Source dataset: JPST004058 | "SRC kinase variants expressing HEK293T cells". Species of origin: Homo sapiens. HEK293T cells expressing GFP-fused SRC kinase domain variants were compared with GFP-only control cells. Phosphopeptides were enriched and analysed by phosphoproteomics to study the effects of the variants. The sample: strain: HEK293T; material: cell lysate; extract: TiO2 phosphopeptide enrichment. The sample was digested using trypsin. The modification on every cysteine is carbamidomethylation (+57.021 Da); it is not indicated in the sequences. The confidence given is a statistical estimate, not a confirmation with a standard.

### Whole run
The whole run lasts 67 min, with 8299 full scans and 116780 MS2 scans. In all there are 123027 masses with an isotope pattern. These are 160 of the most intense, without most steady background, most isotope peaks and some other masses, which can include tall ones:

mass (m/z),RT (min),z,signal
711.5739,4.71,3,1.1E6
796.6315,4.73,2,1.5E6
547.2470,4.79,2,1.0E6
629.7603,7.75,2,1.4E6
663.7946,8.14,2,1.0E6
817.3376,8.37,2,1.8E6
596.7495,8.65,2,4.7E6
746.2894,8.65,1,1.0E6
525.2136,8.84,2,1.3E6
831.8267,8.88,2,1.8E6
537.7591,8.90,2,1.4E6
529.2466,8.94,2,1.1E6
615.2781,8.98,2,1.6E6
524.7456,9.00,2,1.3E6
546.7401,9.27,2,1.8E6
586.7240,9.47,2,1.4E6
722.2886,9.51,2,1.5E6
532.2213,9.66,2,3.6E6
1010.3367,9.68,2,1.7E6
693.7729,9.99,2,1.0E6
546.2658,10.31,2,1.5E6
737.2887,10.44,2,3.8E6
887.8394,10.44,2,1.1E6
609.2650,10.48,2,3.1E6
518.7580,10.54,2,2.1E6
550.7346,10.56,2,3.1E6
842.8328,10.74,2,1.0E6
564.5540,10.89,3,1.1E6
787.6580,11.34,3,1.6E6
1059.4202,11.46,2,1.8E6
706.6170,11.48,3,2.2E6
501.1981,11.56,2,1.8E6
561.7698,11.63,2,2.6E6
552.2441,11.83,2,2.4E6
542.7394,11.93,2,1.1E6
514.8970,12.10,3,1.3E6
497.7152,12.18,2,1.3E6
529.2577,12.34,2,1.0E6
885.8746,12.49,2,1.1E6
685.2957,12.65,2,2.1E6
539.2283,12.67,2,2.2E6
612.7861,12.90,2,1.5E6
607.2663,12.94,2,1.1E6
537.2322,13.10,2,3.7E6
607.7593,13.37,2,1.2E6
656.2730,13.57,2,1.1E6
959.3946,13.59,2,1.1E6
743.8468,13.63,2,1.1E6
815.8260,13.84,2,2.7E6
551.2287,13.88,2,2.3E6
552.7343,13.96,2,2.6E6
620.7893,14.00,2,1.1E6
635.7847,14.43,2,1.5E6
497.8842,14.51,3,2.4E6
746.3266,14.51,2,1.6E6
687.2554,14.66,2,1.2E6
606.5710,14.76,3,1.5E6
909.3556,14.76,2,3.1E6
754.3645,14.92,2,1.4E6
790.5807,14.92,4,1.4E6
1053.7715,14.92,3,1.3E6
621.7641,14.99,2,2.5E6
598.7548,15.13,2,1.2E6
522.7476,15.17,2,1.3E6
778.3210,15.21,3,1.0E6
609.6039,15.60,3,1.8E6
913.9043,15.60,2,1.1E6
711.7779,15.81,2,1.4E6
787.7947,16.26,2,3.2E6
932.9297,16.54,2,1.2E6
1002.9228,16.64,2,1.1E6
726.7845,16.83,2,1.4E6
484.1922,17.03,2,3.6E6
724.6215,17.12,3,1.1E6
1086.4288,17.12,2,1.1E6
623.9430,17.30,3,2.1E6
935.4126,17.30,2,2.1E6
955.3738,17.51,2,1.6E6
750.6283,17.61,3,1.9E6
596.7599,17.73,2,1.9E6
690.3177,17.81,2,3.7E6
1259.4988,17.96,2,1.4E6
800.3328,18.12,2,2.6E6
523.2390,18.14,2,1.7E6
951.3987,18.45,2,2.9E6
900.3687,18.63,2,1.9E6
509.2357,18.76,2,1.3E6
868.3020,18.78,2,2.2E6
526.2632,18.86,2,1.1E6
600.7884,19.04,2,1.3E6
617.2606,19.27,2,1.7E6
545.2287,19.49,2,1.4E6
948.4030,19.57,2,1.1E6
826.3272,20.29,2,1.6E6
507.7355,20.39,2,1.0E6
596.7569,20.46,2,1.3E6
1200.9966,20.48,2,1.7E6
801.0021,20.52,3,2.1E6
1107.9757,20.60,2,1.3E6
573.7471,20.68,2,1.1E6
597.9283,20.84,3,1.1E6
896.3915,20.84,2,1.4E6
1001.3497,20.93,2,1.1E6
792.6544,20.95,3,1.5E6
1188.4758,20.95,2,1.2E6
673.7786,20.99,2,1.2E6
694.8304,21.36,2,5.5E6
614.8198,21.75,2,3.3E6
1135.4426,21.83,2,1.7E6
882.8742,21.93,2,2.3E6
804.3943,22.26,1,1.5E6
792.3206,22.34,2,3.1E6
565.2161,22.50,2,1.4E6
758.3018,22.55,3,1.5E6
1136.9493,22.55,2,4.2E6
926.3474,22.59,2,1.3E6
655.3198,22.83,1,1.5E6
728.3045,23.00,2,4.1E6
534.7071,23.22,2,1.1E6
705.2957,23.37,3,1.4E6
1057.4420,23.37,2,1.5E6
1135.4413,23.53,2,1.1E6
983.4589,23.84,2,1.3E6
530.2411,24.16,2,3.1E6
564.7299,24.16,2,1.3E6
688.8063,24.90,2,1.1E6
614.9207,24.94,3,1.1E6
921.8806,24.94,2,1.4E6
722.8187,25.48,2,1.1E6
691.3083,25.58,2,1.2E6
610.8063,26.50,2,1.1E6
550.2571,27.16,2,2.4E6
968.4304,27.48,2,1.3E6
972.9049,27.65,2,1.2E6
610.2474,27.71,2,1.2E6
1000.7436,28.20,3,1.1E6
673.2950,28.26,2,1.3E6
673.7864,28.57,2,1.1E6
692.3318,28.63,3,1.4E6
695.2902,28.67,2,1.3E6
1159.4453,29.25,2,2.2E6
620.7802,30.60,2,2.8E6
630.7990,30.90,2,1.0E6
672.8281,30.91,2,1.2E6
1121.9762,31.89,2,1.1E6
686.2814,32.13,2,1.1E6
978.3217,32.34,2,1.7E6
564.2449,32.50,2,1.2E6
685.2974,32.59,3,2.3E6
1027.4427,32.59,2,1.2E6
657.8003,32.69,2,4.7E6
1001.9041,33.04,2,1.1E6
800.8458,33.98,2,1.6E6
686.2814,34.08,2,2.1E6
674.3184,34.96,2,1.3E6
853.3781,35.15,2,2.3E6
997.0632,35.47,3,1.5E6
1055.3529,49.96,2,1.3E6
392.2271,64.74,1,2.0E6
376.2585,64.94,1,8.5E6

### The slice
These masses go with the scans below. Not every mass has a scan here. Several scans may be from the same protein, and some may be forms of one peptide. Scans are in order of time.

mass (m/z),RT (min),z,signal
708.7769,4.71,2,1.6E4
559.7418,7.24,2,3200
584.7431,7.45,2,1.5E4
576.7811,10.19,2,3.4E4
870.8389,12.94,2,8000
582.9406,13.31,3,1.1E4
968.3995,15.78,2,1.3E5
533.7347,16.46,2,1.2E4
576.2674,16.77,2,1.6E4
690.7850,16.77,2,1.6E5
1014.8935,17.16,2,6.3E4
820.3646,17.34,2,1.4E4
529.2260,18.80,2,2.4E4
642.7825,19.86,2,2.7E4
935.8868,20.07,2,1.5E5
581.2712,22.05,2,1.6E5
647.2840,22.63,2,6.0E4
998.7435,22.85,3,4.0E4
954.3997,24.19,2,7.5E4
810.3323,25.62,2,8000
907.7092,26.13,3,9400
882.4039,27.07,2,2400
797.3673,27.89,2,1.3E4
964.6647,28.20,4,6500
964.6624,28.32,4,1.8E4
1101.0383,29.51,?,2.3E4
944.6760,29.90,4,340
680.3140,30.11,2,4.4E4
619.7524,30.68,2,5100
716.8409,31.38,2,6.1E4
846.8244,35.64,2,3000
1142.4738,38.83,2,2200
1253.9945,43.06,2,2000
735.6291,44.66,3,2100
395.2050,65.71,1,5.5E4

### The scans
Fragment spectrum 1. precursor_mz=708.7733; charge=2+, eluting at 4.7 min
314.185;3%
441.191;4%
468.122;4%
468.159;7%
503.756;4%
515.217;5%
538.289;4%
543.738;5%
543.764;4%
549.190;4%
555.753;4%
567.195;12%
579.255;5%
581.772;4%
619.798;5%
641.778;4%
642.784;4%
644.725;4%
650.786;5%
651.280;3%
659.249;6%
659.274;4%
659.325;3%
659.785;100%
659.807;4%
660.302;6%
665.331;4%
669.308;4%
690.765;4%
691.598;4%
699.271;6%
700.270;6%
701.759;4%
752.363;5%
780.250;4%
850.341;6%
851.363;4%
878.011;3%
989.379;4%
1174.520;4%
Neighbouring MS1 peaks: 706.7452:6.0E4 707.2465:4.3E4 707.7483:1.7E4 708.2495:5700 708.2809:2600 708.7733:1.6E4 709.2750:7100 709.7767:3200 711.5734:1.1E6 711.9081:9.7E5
Suggested sequence: Y[Phospho]SHVSQHS[Phospho]PSK, uncertain / YS[Phospho]HVSQHS[Phospho]PSK, outside chance / Y[Phospho]SHVSQHSPS[Phospho]K, outside chance / YS[Phospho]HVSQHSPS[Phospho]K, outside chance
The peaks do not settle the modification site.
Peak identities (first sequence):
659.785  parent-H3PO4^2
567.195  b4
700.270  parent-NH3^2
850.341  y7
543.738  y9^2
752.363  y7-H3PO4
468.122  b3
665.331  y6-H3PO4
549.190  b4-H2O

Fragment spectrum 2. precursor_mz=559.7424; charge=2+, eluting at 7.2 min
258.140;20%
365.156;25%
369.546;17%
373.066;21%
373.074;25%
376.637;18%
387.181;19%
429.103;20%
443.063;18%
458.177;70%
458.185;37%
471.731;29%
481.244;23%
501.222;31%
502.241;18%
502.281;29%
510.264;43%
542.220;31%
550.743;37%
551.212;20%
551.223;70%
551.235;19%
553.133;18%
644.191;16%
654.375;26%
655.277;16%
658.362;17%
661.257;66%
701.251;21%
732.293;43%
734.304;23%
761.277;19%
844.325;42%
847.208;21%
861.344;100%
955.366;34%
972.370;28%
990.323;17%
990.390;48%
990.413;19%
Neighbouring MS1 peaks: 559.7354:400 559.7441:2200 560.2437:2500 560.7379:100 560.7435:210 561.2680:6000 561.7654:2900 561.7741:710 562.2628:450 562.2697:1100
Suggested sequence: KEEAAEY[Phospho]AK, secure
Peak identities:
861.344  y7
551.223  parent-NH3^2
661.257  y5
990.390  y8
732.293  y6
844.325  y7-NH3
550.743  parent-H2O^2
972.370  b8
258.140  b2
387.181  b3

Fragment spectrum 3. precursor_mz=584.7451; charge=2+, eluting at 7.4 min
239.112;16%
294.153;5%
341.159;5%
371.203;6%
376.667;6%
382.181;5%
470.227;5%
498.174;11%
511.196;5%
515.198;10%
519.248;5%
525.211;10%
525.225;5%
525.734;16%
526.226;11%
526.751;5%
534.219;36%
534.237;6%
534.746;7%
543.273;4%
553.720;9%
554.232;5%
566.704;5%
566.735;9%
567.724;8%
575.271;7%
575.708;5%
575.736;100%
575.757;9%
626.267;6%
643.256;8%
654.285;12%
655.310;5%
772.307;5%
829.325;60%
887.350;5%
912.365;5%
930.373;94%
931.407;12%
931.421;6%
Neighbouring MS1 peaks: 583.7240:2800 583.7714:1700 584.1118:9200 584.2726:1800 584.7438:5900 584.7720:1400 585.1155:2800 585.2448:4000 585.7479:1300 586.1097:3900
Suggested sequence: THTGEQPY[Phospho]R, secure
Peak identities:
575.736  parent-H2O^2
930.373  y7
829.325  y6
534.219  y8^2
239.112  b2
654.285  b6
498.174  y3-NH3
526.226  b5
515.198  y3
525.211  y8-H2O^2
643.256  y4
912.365  y7-H2O
772.307  y5

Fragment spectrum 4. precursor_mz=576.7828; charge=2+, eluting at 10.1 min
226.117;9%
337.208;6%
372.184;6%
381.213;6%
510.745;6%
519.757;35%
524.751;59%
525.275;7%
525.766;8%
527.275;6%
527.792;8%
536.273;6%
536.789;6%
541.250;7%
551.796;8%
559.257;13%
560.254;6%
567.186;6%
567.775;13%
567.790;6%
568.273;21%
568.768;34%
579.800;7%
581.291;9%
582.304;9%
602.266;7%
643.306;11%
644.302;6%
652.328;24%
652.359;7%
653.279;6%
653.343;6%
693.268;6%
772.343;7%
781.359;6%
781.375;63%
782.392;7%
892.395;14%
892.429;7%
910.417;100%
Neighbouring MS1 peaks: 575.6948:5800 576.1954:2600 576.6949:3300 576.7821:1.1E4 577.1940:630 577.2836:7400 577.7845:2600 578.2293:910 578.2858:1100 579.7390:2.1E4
Suggested sequence: NKEEAAEYAK, secure
Peak identities:
910.417  y8
781.375  y7
519.757  y9^2
652.328  y6
568.273  parent-NH3^2
892.395  y8-H2O
567.775  parent-H2O^2
643.306  b6
226.117  b2-NH3
581.291  y5
772.343  b7
381.213  y3
372.184  b3
510.745  y9-H2O^2

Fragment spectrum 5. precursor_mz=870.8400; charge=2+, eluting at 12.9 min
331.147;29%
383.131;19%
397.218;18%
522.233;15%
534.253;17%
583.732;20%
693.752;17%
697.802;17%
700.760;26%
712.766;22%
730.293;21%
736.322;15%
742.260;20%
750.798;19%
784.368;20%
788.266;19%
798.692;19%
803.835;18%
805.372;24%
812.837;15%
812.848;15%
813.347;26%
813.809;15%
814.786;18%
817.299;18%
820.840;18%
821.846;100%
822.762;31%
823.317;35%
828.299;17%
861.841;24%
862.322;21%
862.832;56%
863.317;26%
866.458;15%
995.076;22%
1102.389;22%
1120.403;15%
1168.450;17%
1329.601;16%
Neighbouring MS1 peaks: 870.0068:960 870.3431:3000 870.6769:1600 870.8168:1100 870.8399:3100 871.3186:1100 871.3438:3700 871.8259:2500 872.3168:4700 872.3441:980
Suggested sequence: KSS[Phospho]PSTGS[Phospho]LDSGNESK, outside chance / KSS[Phospho]PS[Phospho]TGSLDSGNESK, outside chance / KSS[Phospho]PST[Phospho]GSLDSGNESK, outside chance / KS[Phospho]S[Phospho]PSTGSLDSGNESK, outside chance
The peaks do not settle the modification site.
Peak identities (first sequence):
821.846  parent-H3PO4^2
861.841  parent-H2O^2
1102.389  b10-H2O
862.322  parent-NH3^2
583.732  b12-H3PO4^2
383.131  b3
534.253  y5
1120.403  b10
736.322  y7

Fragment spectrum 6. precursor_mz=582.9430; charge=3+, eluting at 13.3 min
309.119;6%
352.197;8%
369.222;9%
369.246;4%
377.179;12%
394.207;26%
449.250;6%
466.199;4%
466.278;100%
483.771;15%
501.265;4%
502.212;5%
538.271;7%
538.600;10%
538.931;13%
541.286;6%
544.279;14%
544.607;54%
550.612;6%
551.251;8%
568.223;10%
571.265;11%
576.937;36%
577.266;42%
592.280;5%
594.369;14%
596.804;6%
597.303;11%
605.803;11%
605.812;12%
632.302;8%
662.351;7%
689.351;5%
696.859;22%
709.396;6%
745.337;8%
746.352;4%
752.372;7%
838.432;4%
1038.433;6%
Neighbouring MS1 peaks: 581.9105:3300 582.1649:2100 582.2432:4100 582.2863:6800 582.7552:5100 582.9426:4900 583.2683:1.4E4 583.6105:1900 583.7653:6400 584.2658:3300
Suggested sequence: QQS[Phospho]IEDKEDKPPPR, secure
Peak identities:
466.278  y4
577.266  parent-NH3^3
576.937  parent-H2O^3
696.859  y12-H3PO4^2
483.771  y8^2
594.369  y5
605.803  y10^2
597.303  y10-NH3^2
568.223  b9-H2O^2
369.222  y3
352.197  y3-NH3
662.351  y11^2
596.804  y10-H2O^2
541.286  y9^2
1038.433  b8
449.250  y4-NH3
709.396  y6
502.212  int(EDKE)
592.280  b10-H3PO4^2
501.265  int(KEDK)
838.432  y7

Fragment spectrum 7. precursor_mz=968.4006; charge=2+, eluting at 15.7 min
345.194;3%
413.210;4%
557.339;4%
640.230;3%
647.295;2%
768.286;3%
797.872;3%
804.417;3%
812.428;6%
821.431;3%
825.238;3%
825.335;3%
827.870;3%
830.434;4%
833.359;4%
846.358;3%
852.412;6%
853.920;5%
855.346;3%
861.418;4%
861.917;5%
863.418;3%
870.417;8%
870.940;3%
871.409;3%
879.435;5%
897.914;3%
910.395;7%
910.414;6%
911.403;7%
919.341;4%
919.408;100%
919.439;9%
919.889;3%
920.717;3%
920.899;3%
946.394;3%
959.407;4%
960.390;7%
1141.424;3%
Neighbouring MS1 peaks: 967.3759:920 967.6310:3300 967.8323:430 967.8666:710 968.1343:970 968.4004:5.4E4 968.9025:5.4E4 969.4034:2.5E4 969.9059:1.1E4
Suggested sequence: LSSLRAS[Phospho]TSKSES[Phospho]S[Phospho]QK, outside chance / LSSLRAS[Phospho]TSKS[Phospho]ES[Phospho]SQK, outside chance / LSSLRAS[Phospho]TSKS[Phospho]ESS[Phospho]QK, outside chance
The peaks do not settle the modification site.
Peak identities (first sequence):
919.408  parent-H3PO4^2
959.407  parent-H2O^2
557.339  b5
1141.424  y9
825.238  y6
855.346  y7-H3PO4
846.358  b15-H3PO4^2
640.230  y5-H3PO4
768.286  y12^2

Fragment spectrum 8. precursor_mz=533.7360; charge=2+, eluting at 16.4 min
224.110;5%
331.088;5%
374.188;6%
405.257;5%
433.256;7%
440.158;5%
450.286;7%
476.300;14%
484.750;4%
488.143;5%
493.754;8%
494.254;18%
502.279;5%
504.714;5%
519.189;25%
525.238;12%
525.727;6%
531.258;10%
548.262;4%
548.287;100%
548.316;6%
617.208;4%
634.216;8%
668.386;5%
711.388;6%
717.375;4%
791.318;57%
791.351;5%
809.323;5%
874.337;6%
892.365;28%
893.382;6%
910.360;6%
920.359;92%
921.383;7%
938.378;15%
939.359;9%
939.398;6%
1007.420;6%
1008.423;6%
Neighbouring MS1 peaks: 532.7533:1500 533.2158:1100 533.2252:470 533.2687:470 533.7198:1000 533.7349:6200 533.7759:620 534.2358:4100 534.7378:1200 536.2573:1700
Suggested sequence: RYLDY[Phospho]EK, secure
Peak identities:
548.287  b4
920.359  b6
791.318  b5
892.365  a6
519.189  y3
531.258  b4-NH3
634.216  y4
433.256  b3
910.360  y6
484.750  parent-H3PO4^2

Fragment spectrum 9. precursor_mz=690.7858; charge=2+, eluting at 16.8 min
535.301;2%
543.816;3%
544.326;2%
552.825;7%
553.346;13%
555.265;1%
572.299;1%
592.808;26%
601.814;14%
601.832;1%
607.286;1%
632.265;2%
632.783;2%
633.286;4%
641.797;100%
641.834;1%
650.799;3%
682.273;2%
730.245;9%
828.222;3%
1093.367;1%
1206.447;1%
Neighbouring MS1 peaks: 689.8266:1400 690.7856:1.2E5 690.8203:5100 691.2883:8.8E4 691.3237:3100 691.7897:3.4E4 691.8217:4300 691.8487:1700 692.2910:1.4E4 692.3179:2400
Suggested sequence: not identified

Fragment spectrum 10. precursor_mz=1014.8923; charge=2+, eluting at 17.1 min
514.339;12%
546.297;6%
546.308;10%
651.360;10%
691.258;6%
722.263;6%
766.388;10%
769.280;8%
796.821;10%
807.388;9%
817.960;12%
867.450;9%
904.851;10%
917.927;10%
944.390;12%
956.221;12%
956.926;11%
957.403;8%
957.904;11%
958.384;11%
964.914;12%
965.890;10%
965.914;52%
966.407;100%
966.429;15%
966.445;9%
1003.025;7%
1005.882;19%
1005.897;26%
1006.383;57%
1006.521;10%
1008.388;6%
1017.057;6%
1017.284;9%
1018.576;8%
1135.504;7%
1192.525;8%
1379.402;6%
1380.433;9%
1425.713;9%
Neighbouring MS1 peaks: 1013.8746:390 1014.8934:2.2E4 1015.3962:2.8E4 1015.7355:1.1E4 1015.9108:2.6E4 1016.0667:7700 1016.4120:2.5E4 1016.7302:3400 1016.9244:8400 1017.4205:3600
Suggested sequence: GYTS[Phospho]DSEVY[Phospho]TDHGRPGK, outside chance / GYTSDS[Phospho]EVY[Phospho]TDHGRPGK, outside chance / GYT[Phospho]SDSEVY[Phospho]TDHGRPGK, outside chance
The peaks do not settle the modification site.
Peak identities (first sequence):
1006.383  parent-NH3^2
1005.882  parent-H2O^2
904.851  y15^2
766.388  y7
965.890  parent-H3PO4^2
651.360  y6
867.450  y8
1192.525  y10-NH3
722.263  b7-H3PO4

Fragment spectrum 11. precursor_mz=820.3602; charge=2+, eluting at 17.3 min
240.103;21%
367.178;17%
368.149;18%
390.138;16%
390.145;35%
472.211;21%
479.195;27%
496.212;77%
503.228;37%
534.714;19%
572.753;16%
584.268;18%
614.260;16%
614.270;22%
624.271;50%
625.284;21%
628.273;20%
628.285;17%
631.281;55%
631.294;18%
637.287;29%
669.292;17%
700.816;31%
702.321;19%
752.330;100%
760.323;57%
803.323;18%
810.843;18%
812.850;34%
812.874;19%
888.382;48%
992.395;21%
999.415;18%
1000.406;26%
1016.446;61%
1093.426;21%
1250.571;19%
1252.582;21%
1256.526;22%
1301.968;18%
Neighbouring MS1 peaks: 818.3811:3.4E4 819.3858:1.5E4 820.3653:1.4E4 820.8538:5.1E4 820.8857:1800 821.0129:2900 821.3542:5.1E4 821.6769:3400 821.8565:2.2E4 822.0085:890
Suggested sequence: [Gln->pyro-Glu]-QQQQQQQEQLY[Phospho]K, secure
Peak identities:
752.330  b6
496.212  b4
1016.446  y7
760.323  y5
631.281  y4
624.271  b5
888.382  y6
503.228  y3
390.145  y2
700.816  y10^2
479.195  b4-NH3
992.395  b8-NH3
628.273  y9-NH3^2
1250.571  b10
999.415  y7-NH3
614.260  y4-NH3
572.753  y8^2

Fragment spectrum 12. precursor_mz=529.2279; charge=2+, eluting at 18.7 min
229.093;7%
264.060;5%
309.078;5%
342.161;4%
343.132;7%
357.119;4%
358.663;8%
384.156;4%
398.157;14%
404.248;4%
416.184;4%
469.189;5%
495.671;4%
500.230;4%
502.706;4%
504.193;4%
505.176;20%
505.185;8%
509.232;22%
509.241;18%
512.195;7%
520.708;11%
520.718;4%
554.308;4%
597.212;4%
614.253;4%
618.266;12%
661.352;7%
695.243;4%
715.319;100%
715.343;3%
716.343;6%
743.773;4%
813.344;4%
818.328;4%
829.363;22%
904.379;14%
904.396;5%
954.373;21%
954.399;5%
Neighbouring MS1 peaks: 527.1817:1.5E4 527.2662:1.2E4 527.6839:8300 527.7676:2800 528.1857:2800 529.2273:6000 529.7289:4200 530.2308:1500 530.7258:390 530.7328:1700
Suggested sequence: NNNPLY[Phospho]SR, probable
Peak identities:
715.319  y5
829.363  y6
505.176  y3
618.266  y4
343.132  b3
229.093  b2
357.119  int(LY[Phospho])
520.718  parent-NH3^2

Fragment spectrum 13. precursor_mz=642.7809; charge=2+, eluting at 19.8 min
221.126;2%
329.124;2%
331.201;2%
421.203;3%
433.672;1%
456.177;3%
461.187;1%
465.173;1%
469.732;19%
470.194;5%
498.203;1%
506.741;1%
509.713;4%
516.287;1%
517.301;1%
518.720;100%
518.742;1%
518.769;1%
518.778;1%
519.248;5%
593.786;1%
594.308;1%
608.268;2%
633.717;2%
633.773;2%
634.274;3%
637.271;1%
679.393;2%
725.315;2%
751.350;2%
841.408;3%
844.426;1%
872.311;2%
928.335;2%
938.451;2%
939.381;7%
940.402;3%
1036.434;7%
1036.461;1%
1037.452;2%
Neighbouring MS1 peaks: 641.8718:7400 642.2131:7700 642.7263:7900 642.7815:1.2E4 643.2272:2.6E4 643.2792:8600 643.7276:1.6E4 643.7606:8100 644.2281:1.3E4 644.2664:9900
Suggested sequence: FTPPAESGS[Phospho]PSK, favoured / FTPPAES[Phospho]GSPSK, outside chance
The peaks do not settle the modification site.
Peak identities (first sequence):
518.720  y10^2
469.732  y10-H3PO4^2
939.381  y9
1036.434  y10
470.194  y9^2
509.713  y10-H2O^2
421.203  y9-H3PO4^2
841.408  y9-H3PO4
221.126  a2
938.451  y10-H3PO4
331.201  y3
633.773  parent-H2O^2
461.187  y9-H2O^2
593.786  parent-H3PO4^2

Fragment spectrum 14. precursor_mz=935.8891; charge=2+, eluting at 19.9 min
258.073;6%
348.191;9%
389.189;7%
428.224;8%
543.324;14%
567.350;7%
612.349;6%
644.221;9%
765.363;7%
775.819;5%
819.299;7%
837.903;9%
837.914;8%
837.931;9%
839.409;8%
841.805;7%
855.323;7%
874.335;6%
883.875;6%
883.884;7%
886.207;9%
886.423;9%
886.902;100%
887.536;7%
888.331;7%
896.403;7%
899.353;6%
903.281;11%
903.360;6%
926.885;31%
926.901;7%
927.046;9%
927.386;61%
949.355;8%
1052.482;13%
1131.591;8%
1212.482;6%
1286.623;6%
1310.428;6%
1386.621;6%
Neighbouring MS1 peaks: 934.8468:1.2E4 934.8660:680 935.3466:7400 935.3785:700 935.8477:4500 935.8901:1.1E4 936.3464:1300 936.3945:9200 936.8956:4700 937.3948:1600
Suggested sequence: RYS[Phospho]SSGTPSSAS[Phospho]PALSR, outside chance / RYSSSGT[Phospho]PSSAS[Phospho]PALSR, outside chance / RY[Phospho]SSSGTPSSAS[Phospho]PALSR, outside chance / RYSS[Phospho]SGTPSSAS[Phospho]PALSR, outside chance
The peaks do not settle the modification site.
Peak identities (first sequence):
886.902  parent-H3PO4^2
927.386  parent-NH3^2
926.885  parent-H2O^2
543.324  y5
1052.482  y10
389.189  b3-H3PO4
819.299  b7
1286.623  y14-H3PO4
1310.428  b12-H2O
612.349  y6-H3PO4

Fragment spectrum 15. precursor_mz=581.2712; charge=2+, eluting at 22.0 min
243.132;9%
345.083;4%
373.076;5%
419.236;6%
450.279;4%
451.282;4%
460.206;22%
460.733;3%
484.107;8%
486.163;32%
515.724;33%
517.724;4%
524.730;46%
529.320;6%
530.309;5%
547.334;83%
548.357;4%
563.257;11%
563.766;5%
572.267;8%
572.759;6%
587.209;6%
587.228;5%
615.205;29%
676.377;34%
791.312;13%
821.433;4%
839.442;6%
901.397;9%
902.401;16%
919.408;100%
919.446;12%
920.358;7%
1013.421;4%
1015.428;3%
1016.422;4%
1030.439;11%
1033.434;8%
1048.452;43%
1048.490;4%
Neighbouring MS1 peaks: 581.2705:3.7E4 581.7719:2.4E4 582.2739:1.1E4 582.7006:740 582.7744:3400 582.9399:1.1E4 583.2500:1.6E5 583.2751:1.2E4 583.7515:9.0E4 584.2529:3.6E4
Suggested sequence: IEY[Phospho]EPFRK, secure
Peak identities:
919.408  y6
547.334  y4
524.730  y7^2
1048.452  y7
676.377  y5
515.724  y7-H2O^2
486.163  b3
615.205  b4
460.206  y6^2
1030.439  y7-H2O
901.397  y6-H2O
243.132  b2
572.267  parent-H2O^2
529.320  y4-H2O
587.209  a4
572.759  parent-NH3^2
373.076  int(EY[Phospho])
530.309  y4-NH3
345.083  int(EY[Phospho]-CO)
450.279  y3
1015.428  b7

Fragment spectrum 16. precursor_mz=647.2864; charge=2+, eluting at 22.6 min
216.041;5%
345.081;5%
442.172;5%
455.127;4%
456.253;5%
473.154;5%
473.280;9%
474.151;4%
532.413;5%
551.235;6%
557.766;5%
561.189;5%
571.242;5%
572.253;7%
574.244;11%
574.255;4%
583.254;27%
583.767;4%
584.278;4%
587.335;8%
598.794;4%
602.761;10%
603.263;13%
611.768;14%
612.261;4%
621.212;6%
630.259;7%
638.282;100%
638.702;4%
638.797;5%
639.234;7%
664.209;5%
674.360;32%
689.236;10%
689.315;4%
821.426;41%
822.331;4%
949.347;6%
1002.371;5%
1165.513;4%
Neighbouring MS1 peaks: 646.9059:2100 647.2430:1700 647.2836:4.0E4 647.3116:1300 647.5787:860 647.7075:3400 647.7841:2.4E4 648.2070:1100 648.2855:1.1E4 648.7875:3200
Suggested sequence: AGTY[Phospho]FSNQAVR, secure
Peak identities:
638.282  parent-H2O^2
821.426  y7
674.360  y6
583.254  y9^2
611.768  y10^2
603.263  y10-NH3^2
602.761  y10-H2O^2
689.236  b6-H2O
473.280  y4
587.335  y5
949.347  b8
216.041  imm. Y(ph)
456.253  y4-NH3
1002.371  b9-H2O
574.255  y9-H2O^2
455.127  b4-H2O
1165.513  y9

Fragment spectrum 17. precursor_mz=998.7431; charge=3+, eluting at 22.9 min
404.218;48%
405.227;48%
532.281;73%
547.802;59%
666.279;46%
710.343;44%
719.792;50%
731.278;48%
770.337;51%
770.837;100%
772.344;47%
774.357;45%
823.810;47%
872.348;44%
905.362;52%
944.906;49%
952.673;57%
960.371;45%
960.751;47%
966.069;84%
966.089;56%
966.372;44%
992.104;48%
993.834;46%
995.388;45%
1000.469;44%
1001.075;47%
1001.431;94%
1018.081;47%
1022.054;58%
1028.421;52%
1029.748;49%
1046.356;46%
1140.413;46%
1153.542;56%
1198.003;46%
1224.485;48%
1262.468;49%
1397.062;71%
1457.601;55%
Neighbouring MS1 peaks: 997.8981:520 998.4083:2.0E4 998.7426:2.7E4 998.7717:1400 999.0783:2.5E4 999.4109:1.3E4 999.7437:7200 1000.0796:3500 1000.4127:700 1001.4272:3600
Suggested sequence: SAGCGGGGGAGGGGGSSSGGGS[Phospho]PQSYEELQTQR, outside chance / S[Phospho]AGCGGGGGAGGGGGSSSGGGSPQSYEELQTQR, outside chance / SAGCGGGGGAGGGGGSSSGGGSPQSY[Phospho]EELQTQR, outside chance
The peaks do not settle the modification site.
Peak identities (first sequence):
966.069  parent-H3PO4^3
532.281  y4
1153.542  y9
1224.485  y26^2
404.218  y3
960.371  b14

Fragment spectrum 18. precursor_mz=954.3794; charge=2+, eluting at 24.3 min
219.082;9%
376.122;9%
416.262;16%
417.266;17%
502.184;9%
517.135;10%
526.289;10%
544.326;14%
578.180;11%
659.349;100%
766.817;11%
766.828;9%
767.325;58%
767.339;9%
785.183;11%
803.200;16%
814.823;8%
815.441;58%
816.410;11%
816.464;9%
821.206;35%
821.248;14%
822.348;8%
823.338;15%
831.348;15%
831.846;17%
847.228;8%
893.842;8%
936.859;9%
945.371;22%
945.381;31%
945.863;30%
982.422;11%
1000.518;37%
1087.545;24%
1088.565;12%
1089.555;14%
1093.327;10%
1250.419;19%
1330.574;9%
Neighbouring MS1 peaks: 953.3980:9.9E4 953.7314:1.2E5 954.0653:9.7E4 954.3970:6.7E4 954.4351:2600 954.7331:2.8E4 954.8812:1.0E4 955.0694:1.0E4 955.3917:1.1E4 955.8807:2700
Suggested sequence: DMESDY[Phospho]SGQGVDQLQR, secure
Peak identities:
659.349  y5
815.441  y7
1000.518  y9
821.206  b6
945.863  parent-NH3^2
1087.545  y10
945.371  parent-H2O^2
831.846  y14^2+i
803.200  b6-H2O
416.262  y3
831.348  y14^2
544.326  y4
766.817  y13^2
578.180  b5
1093.327  b9
1330.574  y11
219.082  a2
376.122  b3
822.348  y14-H2O^2

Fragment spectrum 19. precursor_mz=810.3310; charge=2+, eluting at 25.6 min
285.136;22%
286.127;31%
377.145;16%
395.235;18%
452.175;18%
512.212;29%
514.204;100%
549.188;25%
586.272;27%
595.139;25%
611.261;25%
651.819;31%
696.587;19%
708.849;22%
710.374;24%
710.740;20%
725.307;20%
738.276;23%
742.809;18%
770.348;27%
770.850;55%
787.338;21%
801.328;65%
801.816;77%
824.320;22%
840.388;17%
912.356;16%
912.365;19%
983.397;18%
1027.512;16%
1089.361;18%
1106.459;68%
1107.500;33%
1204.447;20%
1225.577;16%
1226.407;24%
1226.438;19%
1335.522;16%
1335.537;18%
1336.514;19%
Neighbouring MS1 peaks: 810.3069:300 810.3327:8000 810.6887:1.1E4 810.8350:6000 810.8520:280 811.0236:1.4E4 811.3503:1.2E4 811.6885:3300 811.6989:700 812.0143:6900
Suggested sequence: HFNDPNADAY[Phospho]FTK, secure
Peak identities:
514.204  b4
801.816  parent-NH3^2
1106.459  y9
801.328  parent-H2O^2
611.261  b5
285.136  b2
824.320  y6
725.307  b6
1204.447  y10-NH3
1336.514  y11+i
395.235  y3
377.145  int(FND)
1335.522  y11

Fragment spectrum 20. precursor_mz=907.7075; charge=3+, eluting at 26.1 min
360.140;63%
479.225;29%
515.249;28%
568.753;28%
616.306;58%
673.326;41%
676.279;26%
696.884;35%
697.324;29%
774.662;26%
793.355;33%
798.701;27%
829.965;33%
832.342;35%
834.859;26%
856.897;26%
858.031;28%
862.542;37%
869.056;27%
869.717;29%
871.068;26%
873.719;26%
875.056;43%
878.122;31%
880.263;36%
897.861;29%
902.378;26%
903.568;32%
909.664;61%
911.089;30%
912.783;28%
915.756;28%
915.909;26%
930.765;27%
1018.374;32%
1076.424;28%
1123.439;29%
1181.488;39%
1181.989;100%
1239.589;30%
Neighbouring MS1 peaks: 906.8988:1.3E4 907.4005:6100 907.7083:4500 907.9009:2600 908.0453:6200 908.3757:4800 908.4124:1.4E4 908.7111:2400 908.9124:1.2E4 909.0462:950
Suggested sequence: TEEPLGS[Phospho]PHPSGTVES[Phospho]PGEGPQDTR, favoured / TEEPLGSPHPS[Phospho]GTVES[Phospho]PGEGPQDTR, outside chance / TEEPLGSPHPSGT[Phospho]VES[Phospho]PGEGPQDTR, outside chance
The peaks do not settle the modification site.
Peak identities (first sequence):
1181.989  y22^2+i
360.140  b3
616.306  y5
875.056  parent-H3PO4^3
673.326  y6
1181.488  y22^2
1123.439  y10
1076.424  y20^2
676.279  y12^2

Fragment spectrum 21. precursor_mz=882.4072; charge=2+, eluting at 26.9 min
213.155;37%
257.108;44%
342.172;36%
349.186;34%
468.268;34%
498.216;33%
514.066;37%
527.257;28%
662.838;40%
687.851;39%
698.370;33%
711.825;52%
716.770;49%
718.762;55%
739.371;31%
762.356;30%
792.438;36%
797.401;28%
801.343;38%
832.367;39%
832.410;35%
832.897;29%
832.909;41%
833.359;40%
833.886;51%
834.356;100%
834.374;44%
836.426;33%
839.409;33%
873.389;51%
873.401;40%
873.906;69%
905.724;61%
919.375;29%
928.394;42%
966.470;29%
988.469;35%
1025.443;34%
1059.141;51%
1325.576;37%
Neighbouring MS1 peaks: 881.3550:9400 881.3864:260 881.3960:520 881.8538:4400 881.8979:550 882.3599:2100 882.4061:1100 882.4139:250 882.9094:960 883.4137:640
Suggested sequence: QNVPSGGPVPSPQTY[Phospho]R, outside chance / QNVPSGGPVPS[Phospho]PQTYR, outside chance / QNVPSGGPVPSPQT[Phospho]YR, outside chance
The peaks do not settle the modification site.
Peak identities (first sequence):
873.906  parent-NH3^2
711.825  y13^2
928.394  y7
873.401  parent-H2O^2
1325.576  y12
342.172  b3
836.426  b9

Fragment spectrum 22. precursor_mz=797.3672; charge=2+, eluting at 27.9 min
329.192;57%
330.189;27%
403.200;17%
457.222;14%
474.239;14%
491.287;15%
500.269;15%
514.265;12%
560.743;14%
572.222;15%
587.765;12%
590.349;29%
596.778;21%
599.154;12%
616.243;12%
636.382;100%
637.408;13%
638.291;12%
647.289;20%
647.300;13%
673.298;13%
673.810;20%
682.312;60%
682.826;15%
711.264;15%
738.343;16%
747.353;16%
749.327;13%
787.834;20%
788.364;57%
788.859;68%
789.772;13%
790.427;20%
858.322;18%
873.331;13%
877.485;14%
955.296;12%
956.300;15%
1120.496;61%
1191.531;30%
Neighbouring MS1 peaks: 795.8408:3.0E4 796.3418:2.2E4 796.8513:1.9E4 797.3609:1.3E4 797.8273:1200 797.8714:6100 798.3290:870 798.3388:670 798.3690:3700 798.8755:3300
Suggested sequence: MVATASY[Phospho]EAVVSGTK, probable
Peak identities:
788.859  parent-NH3^2
1120.496  y10
682.312  y13^2
788.364  parent-H2O^2
1191.531  y11
590.349  y6
790.427  y8
403.200  b4
491.287  y5
474.239  b5
560.743  y10^2
673.298  y13-H2O^2
587.765  y11-NH3^2

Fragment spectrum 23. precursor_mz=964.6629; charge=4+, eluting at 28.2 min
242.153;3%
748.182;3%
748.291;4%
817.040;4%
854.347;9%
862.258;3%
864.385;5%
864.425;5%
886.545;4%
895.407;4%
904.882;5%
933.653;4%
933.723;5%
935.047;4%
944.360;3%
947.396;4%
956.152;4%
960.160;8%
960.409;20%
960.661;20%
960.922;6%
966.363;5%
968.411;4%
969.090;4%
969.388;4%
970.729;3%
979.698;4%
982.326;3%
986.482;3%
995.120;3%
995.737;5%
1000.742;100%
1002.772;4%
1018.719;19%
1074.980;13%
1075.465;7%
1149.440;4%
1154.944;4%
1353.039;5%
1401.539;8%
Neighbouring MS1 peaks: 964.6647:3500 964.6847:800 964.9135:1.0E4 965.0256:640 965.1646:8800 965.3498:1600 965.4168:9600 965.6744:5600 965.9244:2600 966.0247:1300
Suggested sequence: QISY[Phospho]NYSDLDQSNVTEETPEGEEHHPVADTENK, outside chance / QISYNY[Phospho]SDLDQSNVTEETPEGEEHHPVADTENK, outside chance
The peaks do not settle the modification site.
Peak identities (first sequence):
960.409  parent-NH3^4
960.661  parent-NH3^4+i
1074.980  y19^2
960.160  parent-H2O^4
817.040  y22^3
895.407  y16^2
242.153  b2

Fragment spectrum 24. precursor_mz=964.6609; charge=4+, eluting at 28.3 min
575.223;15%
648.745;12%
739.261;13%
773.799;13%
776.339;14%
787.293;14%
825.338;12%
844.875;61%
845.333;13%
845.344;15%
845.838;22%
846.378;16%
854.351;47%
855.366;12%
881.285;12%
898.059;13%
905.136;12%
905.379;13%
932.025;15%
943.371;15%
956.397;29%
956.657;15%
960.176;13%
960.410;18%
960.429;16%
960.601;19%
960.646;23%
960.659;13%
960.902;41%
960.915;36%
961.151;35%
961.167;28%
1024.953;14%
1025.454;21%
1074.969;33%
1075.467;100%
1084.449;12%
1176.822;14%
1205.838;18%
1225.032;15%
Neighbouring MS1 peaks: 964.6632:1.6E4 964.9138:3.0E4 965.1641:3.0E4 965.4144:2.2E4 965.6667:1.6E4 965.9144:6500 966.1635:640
Suggested sequence: QISY[Phospho]NYSDLDQSNVTEETPEGEEHHPVADTENK, outside chance / QISYNY[Phospho]SDLDQSNVTEETPEGEEHHPVADTENK, outside chance
The peaks do not settle the modification site.
Peak identities (first sequence):
844.875  y15^2
1074.969  y19^2
960.410  parent-NH3^4
1225.032  y22^2
898.059  y24^3

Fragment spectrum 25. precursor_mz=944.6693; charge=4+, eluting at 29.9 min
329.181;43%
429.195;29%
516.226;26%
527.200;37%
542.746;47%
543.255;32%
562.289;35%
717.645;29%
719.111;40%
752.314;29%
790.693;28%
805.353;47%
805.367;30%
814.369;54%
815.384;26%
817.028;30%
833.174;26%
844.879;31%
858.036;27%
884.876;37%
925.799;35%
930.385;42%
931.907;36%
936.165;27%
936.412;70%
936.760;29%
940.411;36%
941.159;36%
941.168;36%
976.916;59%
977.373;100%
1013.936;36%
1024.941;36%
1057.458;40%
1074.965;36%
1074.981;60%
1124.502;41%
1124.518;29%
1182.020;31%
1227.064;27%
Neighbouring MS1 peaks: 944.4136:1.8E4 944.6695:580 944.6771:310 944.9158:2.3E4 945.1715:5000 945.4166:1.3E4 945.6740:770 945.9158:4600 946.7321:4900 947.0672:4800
Suggested sequence: QISYNYSDLDQSNVTEETPEGEEHHPVADTENK, uncertain
Peak identities:
329.181  b3
1124.502  y20^2
1057.458  b28^3
940.411  parent-NH3^4
1074.965  y19^2
844.879  y15^2
817.028  y22^3

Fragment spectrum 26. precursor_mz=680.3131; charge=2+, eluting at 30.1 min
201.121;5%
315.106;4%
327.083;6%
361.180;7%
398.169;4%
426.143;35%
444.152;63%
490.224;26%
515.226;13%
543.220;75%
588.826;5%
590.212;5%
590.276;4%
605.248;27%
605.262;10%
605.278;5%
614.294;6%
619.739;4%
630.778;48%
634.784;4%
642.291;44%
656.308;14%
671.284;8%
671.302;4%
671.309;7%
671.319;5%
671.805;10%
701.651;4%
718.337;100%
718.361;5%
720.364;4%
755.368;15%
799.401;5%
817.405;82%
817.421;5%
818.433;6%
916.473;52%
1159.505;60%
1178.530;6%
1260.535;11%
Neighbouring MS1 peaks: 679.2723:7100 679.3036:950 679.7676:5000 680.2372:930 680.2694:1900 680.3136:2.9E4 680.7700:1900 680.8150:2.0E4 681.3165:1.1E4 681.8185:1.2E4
Suggested sequence: VTY[Phospho]VVLDEADR, secure
Peak identities:
718.337  y6
817.405  y7
543.220  b4
444.152  b3
1159.505  y9
916.473  y8
630.778  y10^2
642.291  b5
426.143  b3-H2O
605.248  y5
490.224  y4
755.368  b6
515.226  a4
1260.535  y10
671.805  parent-NH3^2
671.309  parent-H2O^2
361.180  y3
614.294  a5
799.401  y7-H2O
201.121  b2

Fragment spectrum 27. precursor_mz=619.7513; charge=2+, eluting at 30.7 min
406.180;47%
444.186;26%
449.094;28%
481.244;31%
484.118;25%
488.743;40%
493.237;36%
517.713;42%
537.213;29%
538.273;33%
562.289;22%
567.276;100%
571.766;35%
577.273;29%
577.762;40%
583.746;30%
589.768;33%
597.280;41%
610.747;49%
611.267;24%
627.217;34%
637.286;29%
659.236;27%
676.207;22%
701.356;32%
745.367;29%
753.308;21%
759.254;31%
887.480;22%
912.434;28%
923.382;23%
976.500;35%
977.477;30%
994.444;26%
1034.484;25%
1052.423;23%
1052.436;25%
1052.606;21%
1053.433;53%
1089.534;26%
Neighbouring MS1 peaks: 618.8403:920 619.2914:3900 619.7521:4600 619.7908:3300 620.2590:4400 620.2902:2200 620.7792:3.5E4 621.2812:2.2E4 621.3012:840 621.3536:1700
Suggested sequence: GEEY[Phospho]LSAFDK, probable
Peak identities:
567.276  y5
610.747  parent-H2O^2
517.713  y8-H2O^2
759.254  b6
1052.436  y8
923.382  y7

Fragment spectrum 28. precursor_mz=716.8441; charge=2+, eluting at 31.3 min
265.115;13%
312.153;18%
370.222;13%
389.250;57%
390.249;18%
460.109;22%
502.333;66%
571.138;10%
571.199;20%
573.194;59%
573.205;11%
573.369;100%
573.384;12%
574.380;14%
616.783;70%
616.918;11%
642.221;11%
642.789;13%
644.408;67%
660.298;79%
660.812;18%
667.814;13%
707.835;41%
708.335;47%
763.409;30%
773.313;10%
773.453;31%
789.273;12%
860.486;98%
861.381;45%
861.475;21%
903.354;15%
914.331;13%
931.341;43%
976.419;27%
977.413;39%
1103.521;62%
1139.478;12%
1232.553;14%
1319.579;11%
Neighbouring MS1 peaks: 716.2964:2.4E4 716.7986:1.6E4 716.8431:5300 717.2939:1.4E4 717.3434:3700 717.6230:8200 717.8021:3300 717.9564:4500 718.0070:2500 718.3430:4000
Suggested sequence: ISEY[Phospho]SEAAITIR, secure
Peak identities:
573.369  y5
860.486  y8
660.298  y11^2
616.783  y10^2
644.408  y6
502.333  y4
1103.521  y9
573.194  b4
389.250  y3
708.335  parent-NH3^2
931.341  b8
707.835  parent-H2O^2
773.453  y7
460.109  int(SEY[Phospho])
312.153  b3-H2O
903.354  a8
1232.553  y10
789.273  b6
1319.579  y11
642.221  b5-H2O

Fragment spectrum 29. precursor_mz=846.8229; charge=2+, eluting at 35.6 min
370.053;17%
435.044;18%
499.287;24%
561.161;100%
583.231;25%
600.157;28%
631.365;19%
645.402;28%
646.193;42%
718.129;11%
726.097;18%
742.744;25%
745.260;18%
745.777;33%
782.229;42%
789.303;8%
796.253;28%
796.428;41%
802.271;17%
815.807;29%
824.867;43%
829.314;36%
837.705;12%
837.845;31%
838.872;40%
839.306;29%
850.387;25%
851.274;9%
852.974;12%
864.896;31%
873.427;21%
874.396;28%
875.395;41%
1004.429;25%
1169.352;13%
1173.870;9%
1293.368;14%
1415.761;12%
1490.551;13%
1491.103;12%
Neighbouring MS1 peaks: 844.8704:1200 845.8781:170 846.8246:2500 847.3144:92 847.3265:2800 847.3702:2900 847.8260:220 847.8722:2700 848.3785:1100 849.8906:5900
Suggested sequence: TTY[Phospho]DQMY[Phospho]NDLLR, probable
Peak identities:
561.161  b4
745.777  y10^2
1004.429  y7
499.287  y4-NH3
1490.551  y10

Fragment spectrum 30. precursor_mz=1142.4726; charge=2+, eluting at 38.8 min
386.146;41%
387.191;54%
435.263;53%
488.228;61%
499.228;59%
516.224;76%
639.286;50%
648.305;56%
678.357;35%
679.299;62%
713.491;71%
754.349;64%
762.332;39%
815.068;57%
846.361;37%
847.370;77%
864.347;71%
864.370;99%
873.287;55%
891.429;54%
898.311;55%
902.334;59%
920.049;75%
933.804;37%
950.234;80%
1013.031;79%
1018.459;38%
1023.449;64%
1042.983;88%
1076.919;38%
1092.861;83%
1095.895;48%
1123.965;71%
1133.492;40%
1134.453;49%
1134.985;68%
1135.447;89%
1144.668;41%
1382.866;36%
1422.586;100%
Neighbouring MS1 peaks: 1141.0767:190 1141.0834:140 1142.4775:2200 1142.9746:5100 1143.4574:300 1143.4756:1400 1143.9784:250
Suggested sequence: ESEGLYGQPGDET[Phospho]YQDIFR, favoured / ESEGLYGQPGDETY[Phospho]QDIFR, outside chance
The peaks do not settle the modification site.
Peak identities (first sequence):
864.370  b8
516.224  b5
754.349  y13-H3PO4^2
679.299  b6
387.191  int(SEGL)
435.263  y3
1134.453  y8-NH3
1133.492  b11
1018.459  b10
846.361  b8-H2O
678.357  y5

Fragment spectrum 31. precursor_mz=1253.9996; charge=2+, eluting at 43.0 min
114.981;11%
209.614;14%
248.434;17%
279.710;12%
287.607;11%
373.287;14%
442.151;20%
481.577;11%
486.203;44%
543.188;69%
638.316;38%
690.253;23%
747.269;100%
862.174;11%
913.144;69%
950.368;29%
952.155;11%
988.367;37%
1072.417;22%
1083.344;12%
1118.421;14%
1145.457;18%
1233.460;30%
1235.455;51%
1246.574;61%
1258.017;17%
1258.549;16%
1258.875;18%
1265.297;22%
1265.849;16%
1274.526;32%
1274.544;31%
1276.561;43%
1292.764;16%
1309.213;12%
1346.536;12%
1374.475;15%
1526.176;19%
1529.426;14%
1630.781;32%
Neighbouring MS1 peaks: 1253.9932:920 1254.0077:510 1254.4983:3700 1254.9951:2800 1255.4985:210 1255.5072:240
Suggested sequence: EGNEMEGEELDPLDAY[Phospho]MEEVK, uncertain
Peak identities:
747.269  b7
543.188  b5-H2O
1274.544  y10
1233.460  b11
690.253  b6
1118.421  b10

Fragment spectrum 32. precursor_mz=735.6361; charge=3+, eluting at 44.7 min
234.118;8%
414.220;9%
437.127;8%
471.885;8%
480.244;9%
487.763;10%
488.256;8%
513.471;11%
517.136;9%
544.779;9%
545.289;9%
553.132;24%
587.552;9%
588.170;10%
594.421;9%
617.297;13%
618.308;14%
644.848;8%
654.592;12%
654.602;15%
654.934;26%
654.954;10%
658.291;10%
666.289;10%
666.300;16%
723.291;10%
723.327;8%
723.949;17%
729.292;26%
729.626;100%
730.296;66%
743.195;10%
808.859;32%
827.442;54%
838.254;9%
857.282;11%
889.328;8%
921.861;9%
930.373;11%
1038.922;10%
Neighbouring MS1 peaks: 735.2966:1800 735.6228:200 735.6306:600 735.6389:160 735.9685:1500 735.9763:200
Suggested sequence: QSFRM[Oxidation]AM[Oxidation]GNPS[Phospho]EFFVDVM, outside chance / QSFRM[Oxidation]AMGNPS[Phospho]EFFVDVM[Oxidation], outside chance / QSFRMAM[Oxidation]GNPS[Phospho]EFFVDVM[Oxidation], outside chance
The peaks do not settle the modification site.
Peak identities (first sequence):
729.626  parent-H2O^3
666.300  b5
1038.922  y17^2
921.861  y15^2

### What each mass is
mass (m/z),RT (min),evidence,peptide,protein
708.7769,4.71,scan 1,Y[Phospho]SHVSQHS[Phospho]PSK (site uncertain),PDCD11
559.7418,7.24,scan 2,KEEAAEY[Phospho]AK,RPS6
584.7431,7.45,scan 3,THTGEQPY[Phospho]R,MECOM (or a close relative)
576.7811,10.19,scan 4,NKEEAAEYAK,RPS6
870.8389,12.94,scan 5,KSS[Phospho]PSTGS[Phospho]LDSGNESK (only a guess),"ACAP2, if the peptide is right"
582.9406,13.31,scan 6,QQS[Phospho]IEDKEDKPPPR,PRRC2B
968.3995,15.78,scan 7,LSSLRAS[Phospho]TSKSES[Phospho]S[Phospho]QK (only a guess),"RPS6, if the peptide is right"
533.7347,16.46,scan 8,RYLDY[Phospho]EK,PDCD11
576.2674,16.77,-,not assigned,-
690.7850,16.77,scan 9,not assigned,-
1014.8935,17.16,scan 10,GYTS[Phospho]DSEVY[Phospho]TDHGRPGK (only a guess),"GBF1, if the peptide is right"
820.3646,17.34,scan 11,[Gln->pyro-Glu]-QQQQQQQEQLY[Phospho]K,PRRC2B
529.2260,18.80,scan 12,NNNPLY[Phospho]SR,NCAPH2
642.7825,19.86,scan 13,FTPPAESGS[Phospho]PSK (site uncertain),RAPH1
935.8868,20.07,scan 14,RYS[Phospho]SSGTPSSAS[Phospho]PALSR (only a guess),"NFATC4, if the peptide is right"
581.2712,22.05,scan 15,IEY[Phospho]EPFRK,DDX46
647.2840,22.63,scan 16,AGTY[Phospho]FSNQAVR,PDCD11
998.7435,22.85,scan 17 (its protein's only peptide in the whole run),SAGCGGGGGAGGGGGSSSGGGS[Phospho]PQSYEELQTQR (only a guess),"TWIST1, if the peptide is right (rests on one peptide)"
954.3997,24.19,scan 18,DMESDY[Phospho]SGQGVDQLQR,TYMS
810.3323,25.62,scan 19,HFNDPNADAY[Phospho]FTK,PAN3
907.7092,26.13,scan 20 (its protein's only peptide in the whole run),TEEPLGS[Phospho]PHPSGTVES[Phospho]PGEGPQDTR (site uncertain),ZNF446 (rests on one peptide)
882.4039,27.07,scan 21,QNVPSGGPVPSPQTY[Phospho]R (only a guess),"PRRC2B, if the peptide is right"
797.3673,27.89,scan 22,MVATASY[Phospho]EAVVSGTK,NFATC4
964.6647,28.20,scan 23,QISY[Phospho]NYSDLDQSNVTEETPEGEEHHPVADTENK (only a guess),"SERBP1, if the peptide is right"
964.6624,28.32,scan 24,QISY[Phospho]NYSDLDQSNVTEETPEGEEHHPVADTENK (only a guess),"SERBP1, if the peptide is right"
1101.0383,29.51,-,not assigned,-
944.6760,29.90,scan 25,QISYNYSDLDQSNVTEETPEGEEHHPVADTENK (uncertain),"SERBP1, if the peptide is right"
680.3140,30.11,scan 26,VTY[Phospho]VVLDEADR,DDX46
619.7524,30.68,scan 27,GEEY[Phospho]LSAFDK,PRRC2B
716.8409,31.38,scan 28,ISEY[Phospho]SEAAITIR,DDX46
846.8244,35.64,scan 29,TTY[Phospho]DQMY[Phospho]NDLLR,SSU72
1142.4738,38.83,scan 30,ESEGLYGQPGDET[Phospho]YQDIFR (site uncertain),ACAP2
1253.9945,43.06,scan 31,EGNEMEGEELDPLDAY[Phospho]MEEVK (uncertain),"DDX46, if the peptide is right"
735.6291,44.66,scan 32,QSFRM[Oxidation]AM[Oxidation]GNPS[Phospho]EFFVDVM (only a guess),"DVL3, if the peptide is right"
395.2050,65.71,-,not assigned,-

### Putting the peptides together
- Scans 1, 8 and 16: 3 peptides of Protein RRP5 homolog (PDCD11, Q14690). These scans cover residues 318-328, 1353-1363 and 1837-1843 of its 1871 residues.
- Scans 2 and 4: 2 peptides of Small ribosomal subunit protein eS6 (RPS6, P62753). These scans cover residues 202-211 of its 249 residues. Scan 7 may belong here too.
- Scans 6, 11 and 27: 3 peptides of Protein PRRC2B (PRRC2B, Q5JSZ5). These scans cover residues 478-491, 631-642 and 801-810 of its 2229 residues. Scan 21 may belong here too.
- Scans 15, 26 and 28: 3 peptides of Probable ATP-dependent RNA helicase DDX46 (DDX46, Q7L014). These scans cover residues 326-333, 523-533 and 958-969 of its 1031 residues. Scan 31 may belong here too.